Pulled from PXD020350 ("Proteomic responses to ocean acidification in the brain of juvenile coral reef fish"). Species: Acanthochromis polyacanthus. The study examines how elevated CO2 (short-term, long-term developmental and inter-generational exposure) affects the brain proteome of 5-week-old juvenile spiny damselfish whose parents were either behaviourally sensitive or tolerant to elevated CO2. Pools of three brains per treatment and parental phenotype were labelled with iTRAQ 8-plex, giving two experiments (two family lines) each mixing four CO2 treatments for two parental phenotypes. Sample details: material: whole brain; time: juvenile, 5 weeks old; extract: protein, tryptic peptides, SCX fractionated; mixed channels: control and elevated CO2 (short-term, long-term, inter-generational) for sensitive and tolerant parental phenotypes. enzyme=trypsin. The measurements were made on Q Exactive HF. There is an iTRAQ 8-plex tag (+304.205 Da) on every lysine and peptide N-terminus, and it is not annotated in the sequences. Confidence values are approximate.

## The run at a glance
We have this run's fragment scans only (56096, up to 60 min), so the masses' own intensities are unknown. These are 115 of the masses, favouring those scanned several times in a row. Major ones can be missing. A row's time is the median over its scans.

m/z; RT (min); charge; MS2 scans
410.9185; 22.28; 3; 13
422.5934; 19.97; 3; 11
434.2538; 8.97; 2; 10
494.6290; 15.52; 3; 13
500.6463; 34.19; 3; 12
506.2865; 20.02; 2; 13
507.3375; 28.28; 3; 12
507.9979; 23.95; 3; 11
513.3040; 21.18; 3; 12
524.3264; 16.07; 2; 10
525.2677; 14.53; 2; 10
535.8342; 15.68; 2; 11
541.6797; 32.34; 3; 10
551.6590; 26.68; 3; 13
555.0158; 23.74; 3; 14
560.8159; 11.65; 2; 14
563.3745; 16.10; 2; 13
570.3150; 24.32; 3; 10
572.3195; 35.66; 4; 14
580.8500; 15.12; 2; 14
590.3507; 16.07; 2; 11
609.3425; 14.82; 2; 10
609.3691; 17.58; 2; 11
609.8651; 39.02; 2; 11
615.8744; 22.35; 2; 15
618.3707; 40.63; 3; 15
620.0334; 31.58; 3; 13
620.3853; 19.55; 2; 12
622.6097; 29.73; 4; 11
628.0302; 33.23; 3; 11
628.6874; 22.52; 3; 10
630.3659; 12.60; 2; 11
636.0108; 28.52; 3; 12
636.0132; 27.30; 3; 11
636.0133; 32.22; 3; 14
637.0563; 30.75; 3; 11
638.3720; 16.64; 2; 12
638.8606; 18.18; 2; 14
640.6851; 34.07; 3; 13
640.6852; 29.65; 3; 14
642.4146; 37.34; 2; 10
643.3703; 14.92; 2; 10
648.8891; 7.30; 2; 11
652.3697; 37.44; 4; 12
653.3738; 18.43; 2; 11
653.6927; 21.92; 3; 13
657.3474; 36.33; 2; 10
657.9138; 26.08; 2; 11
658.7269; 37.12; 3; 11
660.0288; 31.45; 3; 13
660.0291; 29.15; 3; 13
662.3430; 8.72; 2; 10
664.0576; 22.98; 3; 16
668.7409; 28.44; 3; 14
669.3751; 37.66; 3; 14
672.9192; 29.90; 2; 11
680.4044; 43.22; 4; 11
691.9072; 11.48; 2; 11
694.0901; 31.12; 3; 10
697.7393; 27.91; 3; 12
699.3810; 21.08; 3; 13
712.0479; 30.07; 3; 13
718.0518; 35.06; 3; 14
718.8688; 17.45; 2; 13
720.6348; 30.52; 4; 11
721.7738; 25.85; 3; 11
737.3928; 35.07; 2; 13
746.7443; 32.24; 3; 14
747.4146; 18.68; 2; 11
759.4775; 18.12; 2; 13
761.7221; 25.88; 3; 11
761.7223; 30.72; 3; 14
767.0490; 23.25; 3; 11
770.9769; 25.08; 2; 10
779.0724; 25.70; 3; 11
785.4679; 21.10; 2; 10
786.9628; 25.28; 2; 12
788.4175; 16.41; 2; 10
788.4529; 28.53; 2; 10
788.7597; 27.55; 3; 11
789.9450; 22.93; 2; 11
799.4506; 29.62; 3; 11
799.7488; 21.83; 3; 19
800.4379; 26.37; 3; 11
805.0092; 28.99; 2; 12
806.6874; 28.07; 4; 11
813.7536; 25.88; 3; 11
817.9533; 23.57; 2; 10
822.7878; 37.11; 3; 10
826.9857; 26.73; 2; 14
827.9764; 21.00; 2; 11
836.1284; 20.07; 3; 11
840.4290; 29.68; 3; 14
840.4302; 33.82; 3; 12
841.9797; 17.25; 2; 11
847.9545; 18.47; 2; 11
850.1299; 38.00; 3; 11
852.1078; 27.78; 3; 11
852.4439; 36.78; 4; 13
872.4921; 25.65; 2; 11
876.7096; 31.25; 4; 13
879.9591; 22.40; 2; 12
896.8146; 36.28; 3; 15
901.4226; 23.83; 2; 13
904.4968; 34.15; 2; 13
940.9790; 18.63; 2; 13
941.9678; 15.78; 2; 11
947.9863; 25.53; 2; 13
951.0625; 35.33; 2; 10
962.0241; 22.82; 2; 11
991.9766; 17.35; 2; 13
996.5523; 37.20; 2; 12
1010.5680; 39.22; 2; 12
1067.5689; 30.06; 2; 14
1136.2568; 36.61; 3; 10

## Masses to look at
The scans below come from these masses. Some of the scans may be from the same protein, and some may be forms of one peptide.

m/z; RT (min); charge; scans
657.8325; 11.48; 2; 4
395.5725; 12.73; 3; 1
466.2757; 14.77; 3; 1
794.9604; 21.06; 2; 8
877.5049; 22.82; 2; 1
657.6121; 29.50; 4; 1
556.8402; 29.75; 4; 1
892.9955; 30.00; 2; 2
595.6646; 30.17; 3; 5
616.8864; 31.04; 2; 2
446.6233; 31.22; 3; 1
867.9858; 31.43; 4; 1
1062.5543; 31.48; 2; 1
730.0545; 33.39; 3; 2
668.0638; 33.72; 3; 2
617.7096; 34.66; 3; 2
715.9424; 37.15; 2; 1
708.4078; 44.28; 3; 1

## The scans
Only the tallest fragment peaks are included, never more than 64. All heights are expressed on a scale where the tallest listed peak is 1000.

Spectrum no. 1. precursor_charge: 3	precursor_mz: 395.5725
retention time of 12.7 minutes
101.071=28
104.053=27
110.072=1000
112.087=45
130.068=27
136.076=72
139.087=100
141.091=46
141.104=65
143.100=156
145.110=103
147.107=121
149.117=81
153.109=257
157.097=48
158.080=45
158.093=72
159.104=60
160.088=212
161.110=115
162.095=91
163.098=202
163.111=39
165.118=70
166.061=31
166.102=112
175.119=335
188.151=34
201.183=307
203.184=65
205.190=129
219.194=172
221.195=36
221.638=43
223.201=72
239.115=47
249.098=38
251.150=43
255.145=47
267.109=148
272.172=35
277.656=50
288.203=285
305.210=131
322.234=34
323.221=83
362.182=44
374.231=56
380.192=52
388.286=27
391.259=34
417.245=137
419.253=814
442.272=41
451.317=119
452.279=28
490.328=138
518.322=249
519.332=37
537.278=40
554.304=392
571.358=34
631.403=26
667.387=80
Fragment ions: {"175.12": "y_1", "288.20": "y_2", "417.25": "y_3", "554.30": "y_4", "277.66": "y_4^2", "667.39": "y_5", "419.25": "b_1", "518.32": "b_2", "631.40": "b_3", "158.09": "y_1-NH3", "537.28": "y_4-NH3", "391.26": "a_1", "490.33": "a_2", "239.12": "internal HE-CO", "249.10": "internal HE-H2O", "251.15": "internal IH", "267.11": "internal HE", "362.18": "internal IHE-H2O", "380.19": "internal IHE", "110.07": "imm. H", "112.09": "imm. R-NH3", "305.21": "whole tag"}
Match: NVIHELR (confident, 99%)
From: Cytoplasmic dynein 1 heavy chain 1 (A0A3Q1GM75)

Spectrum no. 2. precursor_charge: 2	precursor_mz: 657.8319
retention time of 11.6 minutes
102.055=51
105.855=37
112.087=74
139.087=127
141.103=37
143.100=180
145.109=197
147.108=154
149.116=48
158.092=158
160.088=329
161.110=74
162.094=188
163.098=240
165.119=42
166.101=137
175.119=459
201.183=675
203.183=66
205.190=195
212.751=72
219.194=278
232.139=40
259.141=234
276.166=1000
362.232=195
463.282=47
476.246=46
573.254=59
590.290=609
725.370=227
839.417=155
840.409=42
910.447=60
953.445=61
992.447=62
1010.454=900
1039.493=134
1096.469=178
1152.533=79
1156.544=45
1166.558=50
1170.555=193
Fragment ions: {"175.12": "y_1", "276.17": "y_2", "476.25": "y_4", "590.29": "y_5", "953.45": "y_8", "362.23": "b_1", "463.28": "b_2", "725.37": "b_4", "839.42": "b_5", "910.45": "b_6", "1039.49": "b_7", "158.09": "y_1-NH3", "259.14": "y_2-NH3", "573.25": "y_5-NH3", "102.06": "imm. E", "112.09": "imm. R-NH3"}
Match: GTFDNAETR (confident, 99%)
From: Cytoplasmic dynein 1 heavy chain 1 (A0A3Q1GM75)

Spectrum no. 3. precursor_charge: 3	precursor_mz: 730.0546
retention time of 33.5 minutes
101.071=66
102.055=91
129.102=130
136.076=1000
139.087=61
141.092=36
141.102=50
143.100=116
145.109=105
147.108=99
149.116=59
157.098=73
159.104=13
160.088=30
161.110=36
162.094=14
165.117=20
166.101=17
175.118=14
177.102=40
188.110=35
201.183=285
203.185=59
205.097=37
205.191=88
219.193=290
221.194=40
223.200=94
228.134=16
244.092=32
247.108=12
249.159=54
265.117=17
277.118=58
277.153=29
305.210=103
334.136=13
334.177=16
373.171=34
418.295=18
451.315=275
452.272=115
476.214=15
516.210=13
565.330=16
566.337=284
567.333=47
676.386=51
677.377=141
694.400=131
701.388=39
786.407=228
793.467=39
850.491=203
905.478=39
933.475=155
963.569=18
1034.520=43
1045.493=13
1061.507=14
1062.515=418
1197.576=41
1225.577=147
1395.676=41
Fragment ions: {"451.32": "y_1", "566.34": "y_2", "694.40": "y_3", "793.47": "y_4", "850.49": "y_5", "963.57": "y_6", "786.41": "b_4", "933.48": "b_5", "1062.52": "b_6", "1225.58": "b_7", "1395.68": "b_9", "676.39": "y_3-H2O", "677.38": "y_3-NH3", "1045.49": "b_6-NH3", "701.39": "a_3", "905.48": "a_5", "1034.52": "a_6", "1197.58": "a_7", "129.10": "internal GV-CO", "157.10": "internal GV", "177.10": "internal GF-CO", "205.10": "internal GF", "228.13": "internal VQ", "244.09": "internal QD", "249.16": "internal YL-CO", "277.12": "internal FE", "277.15": "internal YL", "334.14": "internal GFE", "334.18": "internal YLG", "101.07": "imm. Q", "102.06": "imm. E", "136.08": "imm. Y", "305.21": "whole tag"}
Match: FNYGFEYLGVQDK (confident, 99%)
From: Cytoplasmic dynein 1 heavy chain 1 (A0A3Q1GM75)

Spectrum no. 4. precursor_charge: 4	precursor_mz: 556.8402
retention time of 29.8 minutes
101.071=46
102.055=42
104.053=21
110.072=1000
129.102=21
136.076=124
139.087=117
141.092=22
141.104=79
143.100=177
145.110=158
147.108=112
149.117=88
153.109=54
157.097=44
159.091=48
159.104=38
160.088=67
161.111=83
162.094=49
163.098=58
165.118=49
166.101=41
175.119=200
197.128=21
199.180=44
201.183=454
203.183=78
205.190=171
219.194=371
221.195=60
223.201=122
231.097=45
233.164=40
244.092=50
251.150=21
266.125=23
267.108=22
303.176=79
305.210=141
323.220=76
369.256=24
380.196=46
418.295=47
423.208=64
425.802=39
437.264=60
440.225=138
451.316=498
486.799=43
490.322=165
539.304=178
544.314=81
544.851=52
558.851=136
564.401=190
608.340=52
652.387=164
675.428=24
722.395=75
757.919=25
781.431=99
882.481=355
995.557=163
Fragment ions: {"175.12": "y_1", "303.18": "y_2", "539.30": "y_4", "652.39": "y_5", "781.43": "y_6", "882.48": "y_7", "995.56": "y_8", "369.26": "b_1^2", "425.80": "b_2^2", "490.32": "b_3^2", "558.85": "b_4^2", "423.21": "y_3-NH3", "101.07": "imm. Q", "102.06": "imm. E", "110.07": "imm. H", "305.21": "whole tag"}
Match: KLEHLITELVHQR (confident, 99%)
From: Cytoplasmic dynein 1 heavy chain 1 (A0A3Q1GM75)

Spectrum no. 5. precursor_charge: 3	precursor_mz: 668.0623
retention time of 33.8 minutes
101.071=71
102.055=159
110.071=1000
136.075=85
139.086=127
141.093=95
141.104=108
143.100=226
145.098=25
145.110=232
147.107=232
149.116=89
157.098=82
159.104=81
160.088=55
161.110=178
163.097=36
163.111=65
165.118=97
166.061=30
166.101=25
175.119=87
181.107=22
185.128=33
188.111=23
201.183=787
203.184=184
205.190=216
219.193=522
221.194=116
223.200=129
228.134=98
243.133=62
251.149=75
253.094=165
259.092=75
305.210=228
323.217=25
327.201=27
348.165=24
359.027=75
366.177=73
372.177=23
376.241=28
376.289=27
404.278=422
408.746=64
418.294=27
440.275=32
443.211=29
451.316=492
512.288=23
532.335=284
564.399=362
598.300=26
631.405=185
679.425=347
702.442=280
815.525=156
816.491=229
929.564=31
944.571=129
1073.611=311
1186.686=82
Fragment ions: {"451.32": "y_1", "564.40": "y_2", "679.43": "y_3", "816.49": "y_4", "408.75": "y_4^2", "929.56": "y_5", "404.28": "b_1", "532.34": "b_2", "631.41": "b_3", "702.44": "b_4", "815.53": "b_5", "944.57": "b_6", "1073.61": "b_7", "1186.69": "b_8", "185.13": "internal AL", "228.13": "internal QV", "243.13": "internal LE", "251.15": "internal LH", "253.09": "internal HD", "259.09": "internal EE", "366.18": "internal LHD", "372.18": "internal LEE", "443.21": "internal ALEE", "101.07": "imm. Q", "102.06": "imm. E", "110.07": "imm. H", "305.21": "whole tag"}
Match: VQVALEELHDLK (confident, 99%)
From: Cytoplasmic dynein 1 heavy chain 1 (A0A3Q1GM75)

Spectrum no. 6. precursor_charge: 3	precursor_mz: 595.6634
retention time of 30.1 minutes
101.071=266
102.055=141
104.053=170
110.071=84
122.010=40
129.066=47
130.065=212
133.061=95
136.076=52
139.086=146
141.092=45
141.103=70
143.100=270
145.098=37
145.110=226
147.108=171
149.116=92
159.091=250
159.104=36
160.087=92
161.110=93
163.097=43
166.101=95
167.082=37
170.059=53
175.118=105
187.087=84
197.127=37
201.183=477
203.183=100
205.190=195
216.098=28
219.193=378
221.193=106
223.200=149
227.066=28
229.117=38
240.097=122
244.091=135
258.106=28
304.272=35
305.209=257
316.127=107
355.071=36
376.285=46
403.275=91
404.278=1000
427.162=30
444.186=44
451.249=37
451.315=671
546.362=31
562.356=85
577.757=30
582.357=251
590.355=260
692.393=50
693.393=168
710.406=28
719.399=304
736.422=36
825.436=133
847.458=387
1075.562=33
Fragment ions: {"451.32": "y_1", "582.36": "y_2", "710.41": "y_3", "825.44": "y_4", "404.28": "b_1", "590.36": "b_2", "719.40": "b_3", "847.46": "b_4", "1075.56": "b_6", "693.39": "y_3-NH3", "376.29": "a_1", "562.36": "a_2", "216.10": "internal DQ-CO", "229.12": "internal ID", "240.10": "internal EQ-H2O", "244.09": "internal DQ", "258.11": "internal EQ", "316.13": "internal WE", "444.19": "internal WEQ", "101.07": "imm. Q", "102.06": "imm. E", "104.05": "imm. M", "159.09": "imm. W", "305.21": "whole tag"}
Match: VWEQIDQMK (confident, 99%)
From: Cytoplasmic dynein 1 heavy chain 1 (A0A3Q1GM75)

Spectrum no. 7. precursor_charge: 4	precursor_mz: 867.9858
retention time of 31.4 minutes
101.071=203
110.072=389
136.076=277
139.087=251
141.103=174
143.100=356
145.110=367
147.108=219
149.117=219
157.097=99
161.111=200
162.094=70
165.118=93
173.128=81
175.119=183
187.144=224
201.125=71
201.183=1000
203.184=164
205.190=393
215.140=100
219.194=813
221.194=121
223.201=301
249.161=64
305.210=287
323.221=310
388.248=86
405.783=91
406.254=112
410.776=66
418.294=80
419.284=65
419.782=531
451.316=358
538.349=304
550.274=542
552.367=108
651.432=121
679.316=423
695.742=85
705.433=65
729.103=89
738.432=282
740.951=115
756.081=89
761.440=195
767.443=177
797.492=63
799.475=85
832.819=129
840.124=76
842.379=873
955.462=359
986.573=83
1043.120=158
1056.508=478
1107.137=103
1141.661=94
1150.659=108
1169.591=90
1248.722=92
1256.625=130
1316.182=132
Fragment ions: {"175.12": "y_1", "550.27": "y_5", "679.32": "y_6", "842.38": "y_7", "955.46": "y_8", "1056.51": "y_9", "1169.59": "y_10", "1256.63": "y_11", "1316.18": "y_24^2", "406.25": "b_1", "419.78": "b_2^2", "986.57": "b_13^2", "1043.12": "b_14^2", "695.74": "b_14^3", "1107.14": "b_15^2", "738.43": "b_15^3", "1150.66": "b_16^2", "767.44": "b_16^3", "410.78": "b_2-H2O^2", "1141.66": "b_16-H2O^2", "1248.72": "b_18-H2O^2", "101.07": "imm. Q", "136.08": "imm. Y", "305.21": "whole tag"}
Match: TKPVAGNLRPEEALQSLTIYEGNFGR (probable, 90%)
From: Cytoplasmic dynein 1 heavy chain 1 (A0A3Q1GM75)

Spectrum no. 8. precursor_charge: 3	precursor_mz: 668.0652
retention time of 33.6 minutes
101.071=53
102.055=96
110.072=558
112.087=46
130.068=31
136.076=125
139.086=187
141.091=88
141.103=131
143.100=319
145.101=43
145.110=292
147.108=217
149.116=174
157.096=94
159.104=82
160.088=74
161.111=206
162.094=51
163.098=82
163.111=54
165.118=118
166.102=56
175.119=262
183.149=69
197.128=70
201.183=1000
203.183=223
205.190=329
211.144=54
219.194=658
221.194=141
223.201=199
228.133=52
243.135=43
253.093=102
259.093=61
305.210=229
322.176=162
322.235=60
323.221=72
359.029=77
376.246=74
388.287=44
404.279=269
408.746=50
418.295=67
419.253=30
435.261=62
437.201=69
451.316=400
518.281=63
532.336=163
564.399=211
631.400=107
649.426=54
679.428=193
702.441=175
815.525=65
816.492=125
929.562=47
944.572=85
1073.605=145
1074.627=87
The same precursor as scan 5 and at about the same time. Shared peaks include that scan's b_5, b_6, b_7, y_1, y_2, y_3, y_4^2 and y_5.
Fragment ions: {"451.32": "y_1", "564.40": "y_2", "679.43": "y_3", "408.75": "y_4^2", "929.56": "y_5", "404.28": "b_1", "532.34": "b_2", "631.40": "b_3", "702.44": "b_4", "815.53": "b_5", "944.57": "b_6", "1073.61": "b_7", "101.07": "imm. Q", "102.06": "imm. E", "110.07": "imm. H", "305.21": "whole tag"}
Match: VQVALEELHDLK (confident, 99%)
From: Cytoplasmic dynein 1 heavy chain 1 (A0A3Q1GM75)

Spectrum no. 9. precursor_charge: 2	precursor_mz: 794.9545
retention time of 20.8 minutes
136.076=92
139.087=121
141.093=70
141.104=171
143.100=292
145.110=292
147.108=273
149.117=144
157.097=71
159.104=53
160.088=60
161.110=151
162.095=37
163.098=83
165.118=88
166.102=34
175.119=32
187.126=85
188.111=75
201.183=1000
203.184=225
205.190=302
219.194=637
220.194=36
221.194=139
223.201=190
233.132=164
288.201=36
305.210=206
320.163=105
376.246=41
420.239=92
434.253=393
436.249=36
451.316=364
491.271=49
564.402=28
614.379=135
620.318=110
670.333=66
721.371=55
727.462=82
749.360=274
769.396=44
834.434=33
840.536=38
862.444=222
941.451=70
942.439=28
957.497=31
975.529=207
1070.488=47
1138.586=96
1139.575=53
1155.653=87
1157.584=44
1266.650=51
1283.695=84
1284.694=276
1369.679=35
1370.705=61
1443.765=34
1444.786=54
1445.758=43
Fragment ions: {"451.32": "y_1", "614.38": "y_2", "727.46": "y_3", "840.54": "y_4", "1155.65": "y_7", "434.25": "b_1", "491.27": "b_2", "620.32": "b_3", "749.36": "b_4", "862.44": "b_5", "975.53": "b_6", "1138.59": "b_7", "136.08": "imm. Y", "305.21": "whole tag"}
Match: EGEEILYK (confident, 99%)
From: Cytoplasmic dynein 1 heavy chain 1 (A0A3Q1GM75)

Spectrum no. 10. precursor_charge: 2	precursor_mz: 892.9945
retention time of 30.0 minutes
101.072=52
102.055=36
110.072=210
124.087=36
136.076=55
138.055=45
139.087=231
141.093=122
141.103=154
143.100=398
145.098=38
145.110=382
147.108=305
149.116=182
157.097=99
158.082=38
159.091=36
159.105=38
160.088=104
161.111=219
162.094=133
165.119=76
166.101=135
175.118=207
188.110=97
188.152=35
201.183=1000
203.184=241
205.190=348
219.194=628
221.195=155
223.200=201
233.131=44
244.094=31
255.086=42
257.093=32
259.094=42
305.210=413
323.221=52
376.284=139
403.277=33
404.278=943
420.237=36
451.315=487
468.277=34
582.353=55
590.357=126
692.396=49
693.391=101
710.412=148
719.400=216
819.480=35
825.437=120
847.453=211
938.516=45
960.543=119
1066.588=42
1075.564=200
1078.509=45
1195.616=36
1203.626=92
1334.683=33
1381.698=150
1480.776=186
Same neutral mass as scan 6, at another charge and at about the same time. Shared peaks include scan 6's b_2, b_3, b_4, b_6, y_1, y_2, y_3 and y_4.
Fragment ions: {"451.32": "y_1", "582.35": "y_2", "710.41": "y_3", "825.44": "y_4", "938.52": "y_5", "1066.59": "y_6", "1195.62": "y_7", "1381.70": "y_8", "404.28": "b_1", "590.36": "b_2", "719.40": "b_3", "847.45": "b_4", "960.54": "b_5", "1075.56": "b_6", "1203.63": "b_7", "1334.68": "b_8", "693.39": "y_3-NH3", "376.28": "a_1", "101.07": "imm. Q", "102.06": "imm. E", "159.09": "imm. W", "305.21": "whole tag"}
Match: VWEQIDQMK (confident, 99%)
From: Cytoplasmic dynein 1 heavy chain 1 (A0A3Q1GM75)

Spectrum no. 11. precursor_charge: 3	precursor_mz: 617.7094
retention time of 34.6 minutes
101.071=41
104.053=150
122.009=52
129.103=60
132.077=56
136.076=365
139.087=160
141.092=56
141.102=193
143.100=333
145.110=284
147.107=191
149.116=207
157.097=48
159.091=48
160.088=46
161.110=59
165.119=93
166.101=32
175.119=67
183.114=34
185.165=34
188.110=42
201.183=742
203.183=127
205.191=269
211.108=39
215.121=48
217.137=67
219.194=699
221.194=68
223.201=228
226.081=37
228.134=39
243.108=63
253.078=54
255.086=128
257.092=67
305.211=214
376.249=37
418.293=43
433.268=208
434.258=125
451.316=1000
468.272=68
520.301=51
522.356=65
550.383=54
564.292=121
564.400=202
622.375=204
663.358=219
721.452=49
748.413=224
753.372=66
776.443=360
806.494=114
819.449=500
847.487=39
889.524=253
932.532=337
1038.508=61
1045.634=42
Fragment ions: {"451.32": "y_1", "564.40": "y_2", "806.49": "y_4", "433.27": "b_1", "520.30": "b_2", "748.41": "b_4", "819.45": "b_5", "932.53": "b_6", "101.07": "imm. Q", "305.21": "whole tag"}
Match: QSLDALLNQLK (confident, 99%)
From: Cytoplasmic dynein 1 heavy chain 1 (A0A3Q1GM75)
Apparently also in the isolation window: GSDVIIMLVGNK/3 at m/z 618.70, with b_3 564.29, b_4 663.36, y_4 721.45, b_5 776.44, b_6 889.52

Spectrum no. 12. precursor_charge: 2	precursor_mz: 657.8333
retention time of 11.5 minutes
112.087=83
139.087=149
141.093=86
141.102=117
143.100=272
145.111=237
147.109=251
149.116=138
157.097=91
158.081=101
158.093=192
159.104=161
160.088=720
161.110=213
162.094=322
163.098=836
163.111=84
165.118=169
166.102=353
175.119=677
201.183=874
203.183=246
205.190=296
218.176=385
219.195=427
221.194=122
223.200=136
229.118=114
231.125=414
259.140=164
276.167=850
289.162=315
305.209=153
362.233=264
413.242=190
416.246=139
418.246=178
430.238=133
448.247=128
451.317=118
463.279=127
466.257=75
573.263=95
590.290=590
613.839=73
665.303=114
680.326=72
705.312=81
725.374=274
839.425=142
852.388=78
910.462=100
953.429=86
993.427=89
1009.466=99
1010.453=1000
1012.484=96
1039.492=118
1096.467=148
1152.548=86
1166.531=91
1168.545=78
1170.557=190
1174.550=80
The same precursor as scan 2 and at about the same time. Recurring here: scan 2's b_4, b_5, b_6, b_7, y_1, y_2, y_5 and y_8.
Fragment ions: {"175.12": "y_1", "276.17": "y_2", "590.29": "y_5", "705.31": "y_6", "852.39": "y_7", "953.43": "y_8", "362.23": "b_1", "463.28": "b_2", "725.37": "b_4", "839.43": "b_5", "910.46": "b_6", "1039.49": "b_7", "158.09": "y_1-NH3", "259.14": "y_2-NH3", "573.26": "y_5-NH3", "112.09": "imm. R-NH3"}
Match: GTFDNAETR (confident, 99%)
From: Cytoplasmic dynein 1 heavy chain 1 (A0A3Q1GM75)

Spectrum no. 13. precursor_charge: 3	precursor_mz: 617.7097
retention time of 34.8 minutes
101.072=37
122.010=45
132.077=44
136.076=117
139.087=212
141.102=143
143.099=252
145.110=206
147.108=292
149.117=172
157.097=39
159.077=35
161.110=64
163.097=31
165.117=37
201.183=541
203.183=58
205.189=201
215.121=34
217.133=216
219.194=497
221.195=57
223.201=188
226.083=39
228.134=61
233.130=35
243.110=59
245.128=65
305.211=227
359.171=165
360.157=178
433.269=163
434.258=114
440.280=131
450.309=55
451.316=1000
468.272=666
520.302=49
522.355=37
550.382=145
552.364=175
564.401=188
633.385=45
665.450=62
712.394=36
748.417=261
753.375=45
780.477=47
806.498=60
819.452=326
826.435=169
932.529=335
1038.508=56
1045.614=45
Same precursor as scan 11 and at about the same time. The peaks in common include scan 11's b_1, b_2, b_4, b_5, b_6, y_1, y_2 and y_4.
Fragment ions: {"451.32": "y_1", "564.40": "y_2", "806.50": "y_4", "552.36": "y_7^2", "433.27": "b_1", "520.30": "b_2", "633.39": "b_3", "748.42": "b_4", "819.45": "b_5", "932.53": "b_6", "1045.61": "b_7", "101.07": "imm. Q", "305.21": "whole tag"}
Match: QSLDALLNQLK (confident, 99%)
From: Cytoplasmic dynein 1 heavy chain 1 (A0A3Q1GM75)
Apparently also in the isolation window: YPFNPFDLTK/3 at m/z 617.35, with y_3 665.45, b_3 712.39, y_4 780.48, b_4 826.44

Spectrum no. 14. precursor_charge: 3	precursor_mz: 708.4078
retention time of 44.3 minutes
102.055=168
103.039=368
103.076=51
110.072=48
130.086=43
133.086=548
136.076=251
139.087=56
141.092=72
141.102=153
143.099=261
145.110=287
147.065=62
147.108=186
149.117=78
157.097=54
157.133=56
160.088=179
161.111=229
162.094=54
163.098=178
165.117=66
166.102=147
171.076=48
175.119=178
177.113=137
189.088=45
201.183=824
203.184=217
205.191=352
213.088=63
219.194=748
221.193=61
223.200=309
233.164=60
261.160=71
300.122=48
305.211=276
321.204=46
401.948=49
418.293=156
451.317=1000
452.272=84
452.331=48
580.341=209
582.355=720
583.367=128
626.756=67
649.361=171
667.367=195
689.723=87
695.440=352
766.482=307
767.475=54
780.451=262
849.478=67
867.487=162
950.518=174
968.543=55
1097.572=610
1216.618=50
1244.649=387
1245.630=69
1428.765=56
Fragment ions: {"451.32": "y_1", "582.36": "y_2", "695.44": "y_3", "766.48": "y_4", "452.27": "b_1", "580.34": "b_2", "667.37": "b_3", "780.45": "b_4", "867.49": "b_5", "968.54": "b_6", "1097.57": "b_7", "1244.65": "b_8", "1428.77": "b_10", "649.36": "b_3-H2O", "849.48": "b_5-H2O", "950.52": "b_6-H2O", "102.06": "imm. E", "305.21": "whole tag"}
Match: FQSISTEFLALMK (confident, 99%)
From: Cytoplasmic dynein 1 heavy chain 1 (A0A3Q1GM75)

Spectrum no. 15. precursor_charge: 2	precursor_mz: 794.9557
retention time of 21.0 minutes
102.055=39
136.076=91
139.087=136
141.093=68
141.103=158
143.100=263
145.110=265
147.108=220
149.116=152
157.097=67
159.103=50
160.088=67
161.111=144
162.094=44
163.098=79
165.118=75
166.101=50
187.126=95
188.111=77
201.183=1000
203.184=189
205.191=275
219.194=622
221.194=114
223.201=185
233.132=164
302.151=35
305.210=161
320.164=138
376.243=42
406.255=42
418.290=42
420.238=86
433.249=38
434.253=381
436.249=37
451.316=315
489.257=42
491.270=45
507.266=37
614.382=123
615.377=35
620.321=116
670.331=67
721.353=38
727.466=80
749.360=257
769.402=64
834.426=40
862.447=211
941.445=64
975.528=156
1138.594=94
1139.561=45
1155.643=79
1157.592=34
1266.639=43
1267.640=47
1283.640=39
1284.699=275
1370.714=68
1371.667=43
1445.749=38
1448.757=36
The same precursor as scan 9 and at about the same time. The peaks in common include that scan's b_4, b_5, b_6, b_7, y_1, y_2, y_3 and y_7.
Fragment ions: {"451.32": "y_1", "614.38": "y_2", "727.47": "y_3", "1155.64": "y_7", "434.25": "b_1", "491.27": "b_2", "620.32": "b_3", "749.36": "b_4", "862.45": "b_5", "975.53": "b_6", "1138.59": "b_7", "406.26": "a_1", "102.06": "imm. E", "136.08": "imm. Y", "305.21": "whole tag"}
Match: EGEEILYK (confident, 99%)
From: Cytoplasmic dynein 1 heavy chain 1 (A0A3Q1GM75)

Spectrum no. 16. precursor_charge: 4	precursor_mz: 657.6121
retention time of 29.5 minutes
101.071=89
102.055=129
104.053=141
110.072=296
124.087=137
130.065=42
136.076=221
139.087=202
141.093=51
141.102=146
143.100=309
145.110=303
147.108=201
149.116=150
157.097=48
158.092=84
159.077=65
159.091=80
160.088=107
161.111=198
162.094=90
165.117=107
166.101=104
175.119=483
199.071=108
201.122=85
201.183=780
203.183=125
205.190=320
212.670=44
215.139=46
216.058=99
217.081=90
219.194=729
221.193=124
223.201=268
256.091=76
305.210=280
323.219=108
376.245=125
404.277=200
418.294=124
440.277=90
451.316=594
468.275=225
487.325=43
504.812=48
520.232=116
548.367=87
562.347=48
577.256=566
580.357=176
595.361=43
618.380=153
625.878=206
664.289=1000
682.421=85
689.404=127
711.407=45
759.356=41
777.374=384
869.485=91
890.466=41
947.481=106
Fragment ions: {"175.12": "y_1", "520.23": "y_4", "577.26": "y_5", "664.29": "y_6", "777.37": "y_7", "890.47": "y_8", "947.48": "y_9", "376.25": "b_1", "504.81": "b_4^2", "625.88": "b_6^2", "682.42": "b_7^2", "869.49": "b_11^2", "158.09": "y_1-NH3", "759.36": "y_7-H2O", "102.06": "imm. E", "305.21": "whole tag"}
Match: AKEALELTDTGLLSGSEER (confident, 99%)
From: Cytoplasmic dynein 1 heavy chain 1 (A0A3Q1GM75)

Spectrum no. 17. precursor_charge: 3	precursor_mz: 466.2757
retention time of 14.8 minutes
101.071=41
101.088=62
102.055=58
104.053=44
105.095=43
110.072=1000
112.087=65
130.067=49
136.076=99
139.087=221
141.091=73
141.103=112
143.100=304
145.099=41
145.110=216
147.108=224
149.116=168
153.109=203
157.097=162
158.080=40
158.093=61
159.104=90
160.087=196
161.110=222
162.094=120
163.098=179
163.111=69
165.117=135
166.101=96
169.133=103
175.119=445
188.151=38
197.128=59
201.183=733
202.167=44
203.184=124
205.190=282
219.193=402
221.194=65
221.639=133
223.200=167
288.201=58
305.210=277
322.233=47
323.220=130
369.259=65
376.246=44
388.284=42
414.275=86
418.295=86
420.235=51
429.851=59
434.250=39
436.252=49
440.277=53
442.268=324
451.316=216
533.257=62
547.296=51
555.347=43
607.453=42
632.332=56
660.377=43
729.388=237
Fragment ions: {"175.12": "y_1", "533.26": "y_4", "632.33": "y_5", "729.39": "y_6", "442.27": "b_1", "221.64": "b_1^2", "555.35": "b_2", "158.09": "y_1-NH3", "414.28": "a_1", "101.07": "imm. Q", "102.06": "imm. E", "110.07": "imm. H", "112.09": "imm. R-NH3", "305.21": "whole tag"}
Match: HLLPVETQR (probable, 95%)
From: Cytoplasmic dynein 1 heavy chain 1 (A0A3Q1GM75)

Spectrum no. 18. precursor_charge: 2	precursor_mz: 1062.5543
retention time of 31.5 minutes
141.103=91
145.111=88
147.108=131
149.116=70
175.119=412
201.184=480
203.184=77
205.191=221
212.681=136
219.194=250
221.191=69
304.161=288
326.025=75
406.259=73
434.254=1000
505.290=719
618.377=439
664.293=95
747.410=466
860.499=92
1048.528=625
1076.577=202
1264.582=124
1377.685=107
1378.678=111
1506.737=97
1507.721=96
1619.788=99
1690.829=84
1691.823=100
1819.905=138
Fragment ions: {"175.12": "y_1", "304.16": "y_2", "664.29": "y_6", "1048.53": "y_10", "1264.58": "y_12", "1377.69": "y_13", "1506.74": "y_14", "1619.79": "y_15", "1690.83": "y_16", "434.25": "b_1", "505.29": "b_2", "618.38": "b_3", "747.41": "b_4", "860.50": "b_5", "1076.58": "b_7", "406.26": "a_1", "1378.68": "y_13 M+1", "1691.82": "y_16 M+1"}
Match: EALELTDTGLLSGSEER (confident, 99%)
From: Cytoplasmic dynein 1 heavy chain 1 (A0A3Q1GM75)

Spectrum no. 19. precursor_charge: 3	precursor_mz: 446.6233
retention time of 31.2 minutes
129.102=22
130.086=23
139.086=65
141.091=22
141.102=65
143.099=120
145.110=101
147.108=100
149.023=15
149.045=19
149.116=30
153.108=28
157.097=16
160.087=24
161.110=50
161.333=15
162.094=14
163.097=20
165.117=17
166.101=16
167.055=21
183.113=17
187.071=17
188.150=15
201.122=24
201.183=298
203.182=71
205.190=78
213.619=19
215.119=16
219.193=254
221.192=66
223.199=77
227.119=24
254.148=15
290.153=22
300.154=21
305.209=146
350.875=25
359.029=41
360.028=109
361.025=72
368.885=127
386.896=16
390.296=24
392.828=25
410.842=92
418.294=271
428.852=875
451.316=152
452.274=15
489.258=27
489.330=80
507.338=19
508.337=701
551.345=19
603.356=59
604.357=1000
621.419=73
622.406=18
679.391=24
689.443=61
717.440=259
Fragment ions: {"451.32": "y_1", "508.34": "y_2", "621.42": "y_3", "418.29": "b_1", "489.33": "b_2", "604.36": "b_3", "717.44": "b_4", "452.27": "y_6-NH3^2", "390.30": "a_1", "689.44": "a_4", "187.07": "internal AD", "300.15": "internal ADL", "305.21": "whole tag"}
Match: LADLLGK (confident, 99%)
From: Cytoplasmic dynein 1 heavy chain 1 (A0A3Q1GM75)

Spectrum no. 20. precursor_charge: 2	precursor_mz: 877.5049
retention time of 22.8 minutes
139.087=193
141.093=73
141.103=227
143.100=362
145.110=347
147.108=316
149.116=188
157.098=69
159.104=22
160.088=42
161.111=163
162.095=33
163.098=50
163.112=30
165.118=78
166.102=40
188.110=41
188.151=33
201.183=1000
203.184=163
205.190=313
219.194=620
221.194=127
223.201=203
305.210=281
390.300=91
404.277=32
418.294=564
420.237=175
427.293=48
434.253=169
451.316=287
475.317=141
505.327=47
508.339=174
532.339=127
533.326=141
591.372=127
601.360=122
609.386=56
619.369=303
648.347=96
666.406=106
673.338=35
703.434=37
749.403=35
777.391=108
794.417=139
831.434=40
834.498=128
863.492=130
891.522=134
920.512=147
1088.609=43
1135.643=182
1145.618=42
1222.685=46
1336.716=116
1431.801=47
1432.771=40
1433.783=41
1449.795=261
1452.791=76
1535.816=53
Fragment ions: {"451.32": "y_1", "508.34": "y_2", "609.39": "y_3", "666.41": "y_4", "834.50": "y_6", "891.52": "y_7", "1135.64": "y_9", "1222.69": "y_10", "1336.72": "y_12", "418.29": "b_1", "475.32": "b_2", "532.34": "b_3", "619.37": "b_4", "863.49": "b_6", "920.51": "b_7", "1088.61": "b_9", "1145.62": "b_10", "591.37": "y_3-H2O", "601.36": "b_4-H2O", "390.30": "a_1", "305.21": "whole tag"}
Match: LGGSPFGPAGTGK (confident, 99%)
From: Cytoplasmic dynein 1 heavy chain 1 (A0A3Q1GM75)

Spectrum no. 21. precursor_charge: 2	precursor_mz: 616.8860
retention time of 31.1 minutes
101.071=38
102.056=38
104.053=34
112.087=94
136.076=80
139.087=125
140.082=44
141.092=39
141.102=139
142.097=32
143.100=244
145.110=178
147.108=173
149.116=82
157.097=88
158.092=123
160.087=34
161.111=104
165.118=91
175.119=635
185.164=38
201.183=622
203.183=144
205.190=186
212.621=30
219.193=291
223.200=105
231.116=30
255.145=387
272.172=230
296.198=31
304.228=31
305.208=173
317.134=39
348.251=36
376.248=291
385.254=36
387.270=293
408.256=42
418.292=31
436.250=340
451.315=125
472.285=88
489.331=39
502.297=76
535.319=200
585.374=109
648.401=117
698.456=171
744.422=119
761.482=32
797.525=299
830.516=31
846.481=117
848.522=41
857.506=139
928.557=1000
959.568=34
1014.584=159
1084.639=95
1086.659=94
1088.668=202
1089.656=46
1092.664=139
Fragment ions: {"175.12": "y_1", "272.17": "y_2", "385.25": "y_3", "472.29": "y_4", "585.37": "y_5", "698.46": "y_6", "797.53": "y_7", "436.25": "b_1", "535.32": "b_2", "648.40": "b_3", "761.48": "b_4", "848.52": "b_5", "158.09": "y_1-NH3", "255.15": "y_2-NH3", "830.52": "b_5-H2O", "408.26": "a_1", "104.05": "imm. M", "112.09": "imm. R-NH3"}
Match: MVILSLPR (confident, 99%)
From: Cytoplasmic dynein 1 heavy chain 1 (A0A3Q1GM75)

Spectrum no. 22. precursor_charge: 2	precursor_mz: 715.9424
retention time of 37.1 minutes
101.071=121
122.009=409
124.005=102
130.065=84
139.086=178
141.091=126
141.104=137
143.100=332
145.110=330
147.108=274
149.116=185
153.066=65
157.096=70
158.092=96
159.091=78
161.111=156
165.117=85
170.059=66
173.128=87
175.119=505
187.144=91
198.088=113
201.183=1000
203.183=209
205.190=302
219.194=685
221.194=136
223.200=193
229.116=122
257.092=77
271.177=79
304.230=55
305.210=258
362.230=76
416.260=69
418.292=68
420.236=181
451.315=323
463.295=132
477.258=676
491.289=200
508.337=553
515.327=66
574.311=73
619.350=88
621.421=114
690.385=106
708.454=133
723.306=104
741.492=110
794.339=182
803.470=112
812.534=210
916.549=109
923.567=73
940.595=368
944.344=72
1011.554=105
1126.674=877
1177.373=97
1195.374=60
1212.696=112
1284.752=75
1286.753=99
Fragment ions: {"175.12": "y_1", "416.26": "y_3", "515.33": "y_4", "741.49": "y_6", "812.53": "y_7", "940.60": "y_8", "491.29": "b_1", "619.35": "b_2", "690.39": "b_3", "803.47": "b_4", "916.55": "b_5", "158.09": "y_1-NH3", "271.18": "y_2-NH3", "923.57": "y_8-NH3", "463.30": "a_1", "101.07": "imm. Q", "159.09": "imm. W", "305.21": "whole tag"}
Match: WQALLVQIR (confident, 99%)
From: Cytoplasmic dynein 1 heavy chain 1 (A0A3Q1GM75)

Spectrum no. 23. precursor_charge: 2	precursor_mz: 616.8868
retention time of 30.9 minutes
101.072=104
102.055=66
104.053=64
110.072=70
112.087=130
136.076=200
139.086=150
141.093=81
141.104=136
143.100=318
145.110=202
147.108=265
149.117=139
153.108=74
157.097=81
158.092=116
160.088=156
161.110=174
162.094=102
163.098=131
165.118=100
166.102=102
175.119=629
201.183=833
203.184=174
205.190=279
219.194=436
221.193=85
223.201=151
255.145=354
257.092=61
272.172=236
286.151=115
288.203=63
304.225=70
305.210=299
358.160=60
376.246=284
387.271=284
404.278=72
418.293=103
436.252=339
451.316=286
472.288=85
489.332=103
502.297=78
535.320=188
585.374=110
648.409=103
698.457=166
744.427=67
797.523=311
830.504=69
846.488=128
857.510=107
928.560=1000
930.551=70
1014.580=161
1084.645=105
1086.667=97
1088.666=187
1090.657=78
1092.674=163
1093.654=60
Same precursor as scan 21 and at about the same time. Recurring here: that scan's b_2, b_3, y_1, y_2, y_4, y_5, y_6 and y_7.
Fragment ions: {"175.12": "y_1", "272.17": "y_2", "472.29": "y_4", "585.37": "y_5", "698.46": "y_6", "797.52": "y_7", "436.25": "b_1", "535.32": "b_2", "648.41": "b_3", "158.09": "y_1-NH3", "255.15": "y_2-NH3", "830.50": "b_5-H2O", "104.05": "imm. M", "112.09": "imm. R-NH3"}
Match: MVILSLPR (confident, 99%)
From: Cytoplasmic dynein 1 heavy chain 1 (A0A3Q1GM75)
Apparently also in the isolation window: AIIEDVLR/2 at m/z 616.88, with y_2 288.20, y_3 387.27, b_2 489.33, y_4 502.30, y_6 744.43, b_5 846.49, y_7 857.51

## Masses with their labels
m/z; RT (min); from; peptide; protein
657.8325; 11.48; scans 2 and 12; GTFDNAETR; Cytoplasmic dynein 1 heavy chain 1 (A0A3Q1GM75)
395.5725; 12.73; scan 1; NVIHELR; Cytoplasmic dynein 1 heavy chain 1 (A0A3Q1GM75)
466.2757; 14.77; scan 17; HLLPVETQR; Cytoplasmic dynein 1 heavy chain 1 (A0A3Q1GM75)
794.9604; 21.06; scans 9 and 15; EGEEILYK; Cytoplasmic dynein 1 heavy chain 1 (A0A3Q1GM75)
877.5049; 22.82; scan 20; LGGSPFGPAGTGK; Cytoplasmic dynein 1 heavy chain 1 (A0A3Q1GM75)
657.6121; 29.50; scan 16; AKEALELTDTGLLSGSEER; Cytoplasmic dynein 1 heavy chain 1 (A0A3Q1GM75)
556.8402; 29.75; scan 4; KLEHLITELVHQR; Cytoplasmic dynein 1 heavy chain 1 (A0A3Q1GM75)
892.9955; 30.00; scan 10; VWEQIDQMK; Cytoplasmic dynein 1 heavy chain 1 (A0A3Q1GM75)
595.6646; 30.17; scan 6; VWEQIDQMK; Cytoplasmic dynein 1 heavy chain 1 (A0A3Q1GM75)
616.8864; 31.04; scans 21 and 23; MVILSLPR; Cytoplasmic dynein 1 heavy chain 1 (A0A3Q1GM75)
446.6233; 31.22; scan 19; LADLLGK; Cytoplasmic dynein 1 heavy chain 1 (A0A3Q1GM75)
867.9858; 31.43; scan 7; TKPVAGNLRPEEALQSLTIYEGNFGR; Cytoplasmic dynein 1 heavy chain 1 (A0A3Q1GM75)
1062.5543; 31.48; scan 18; EALELTDTGLLSGSEER; Cytoplasmic dynein 1 heavy chain 1 (A0A3Q1GM75)
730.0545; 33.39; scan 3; FNYGFEYLGVQDK; Cytoplasmic dynein 1 heavy chain 1 (A0A3Q1GM75)
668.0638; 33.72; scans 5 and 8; VQVALEELHDLK; Cytoplasmic dynein 1 heavy chain 1 (A0A3Q1GM75)
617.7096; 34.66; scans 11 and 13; QSLDALLNQLK; Cytoplasmic dynein 1 heavy chain 1 (A0A3Q1GM75)
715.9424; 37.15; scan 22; WQALLVQIR; Cytoplasmic dynein 1 heavy chain 1 (A0A3Q1GM75)
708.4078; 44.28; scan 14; FQSISTEFLALMK; Cytoplasmic dynein 1 heavy chain 1 (A0A3Q1GM75)

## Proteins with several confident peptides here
- Scans 1, 2, 3, 4, 5, 6, 7, 8, 9, 10, 11, 12, 13, 14, 15, 16, 17, 18, 19, 20, 21, 22 and 23: 17 peptides of Cytoplasmic dynein 1 heavy chain 1 (A0A3Q1GM75). These scans cover residues 955-961, 989-996, 1077-1085, 1089-1097, 1256-1281, 1292-1322, 1331-1339, 1353-1363, 1551-1572, 1596-1602, 1672-1679, 1799-1811, 1858-1870 and 1892-1904 of its 4612 residues.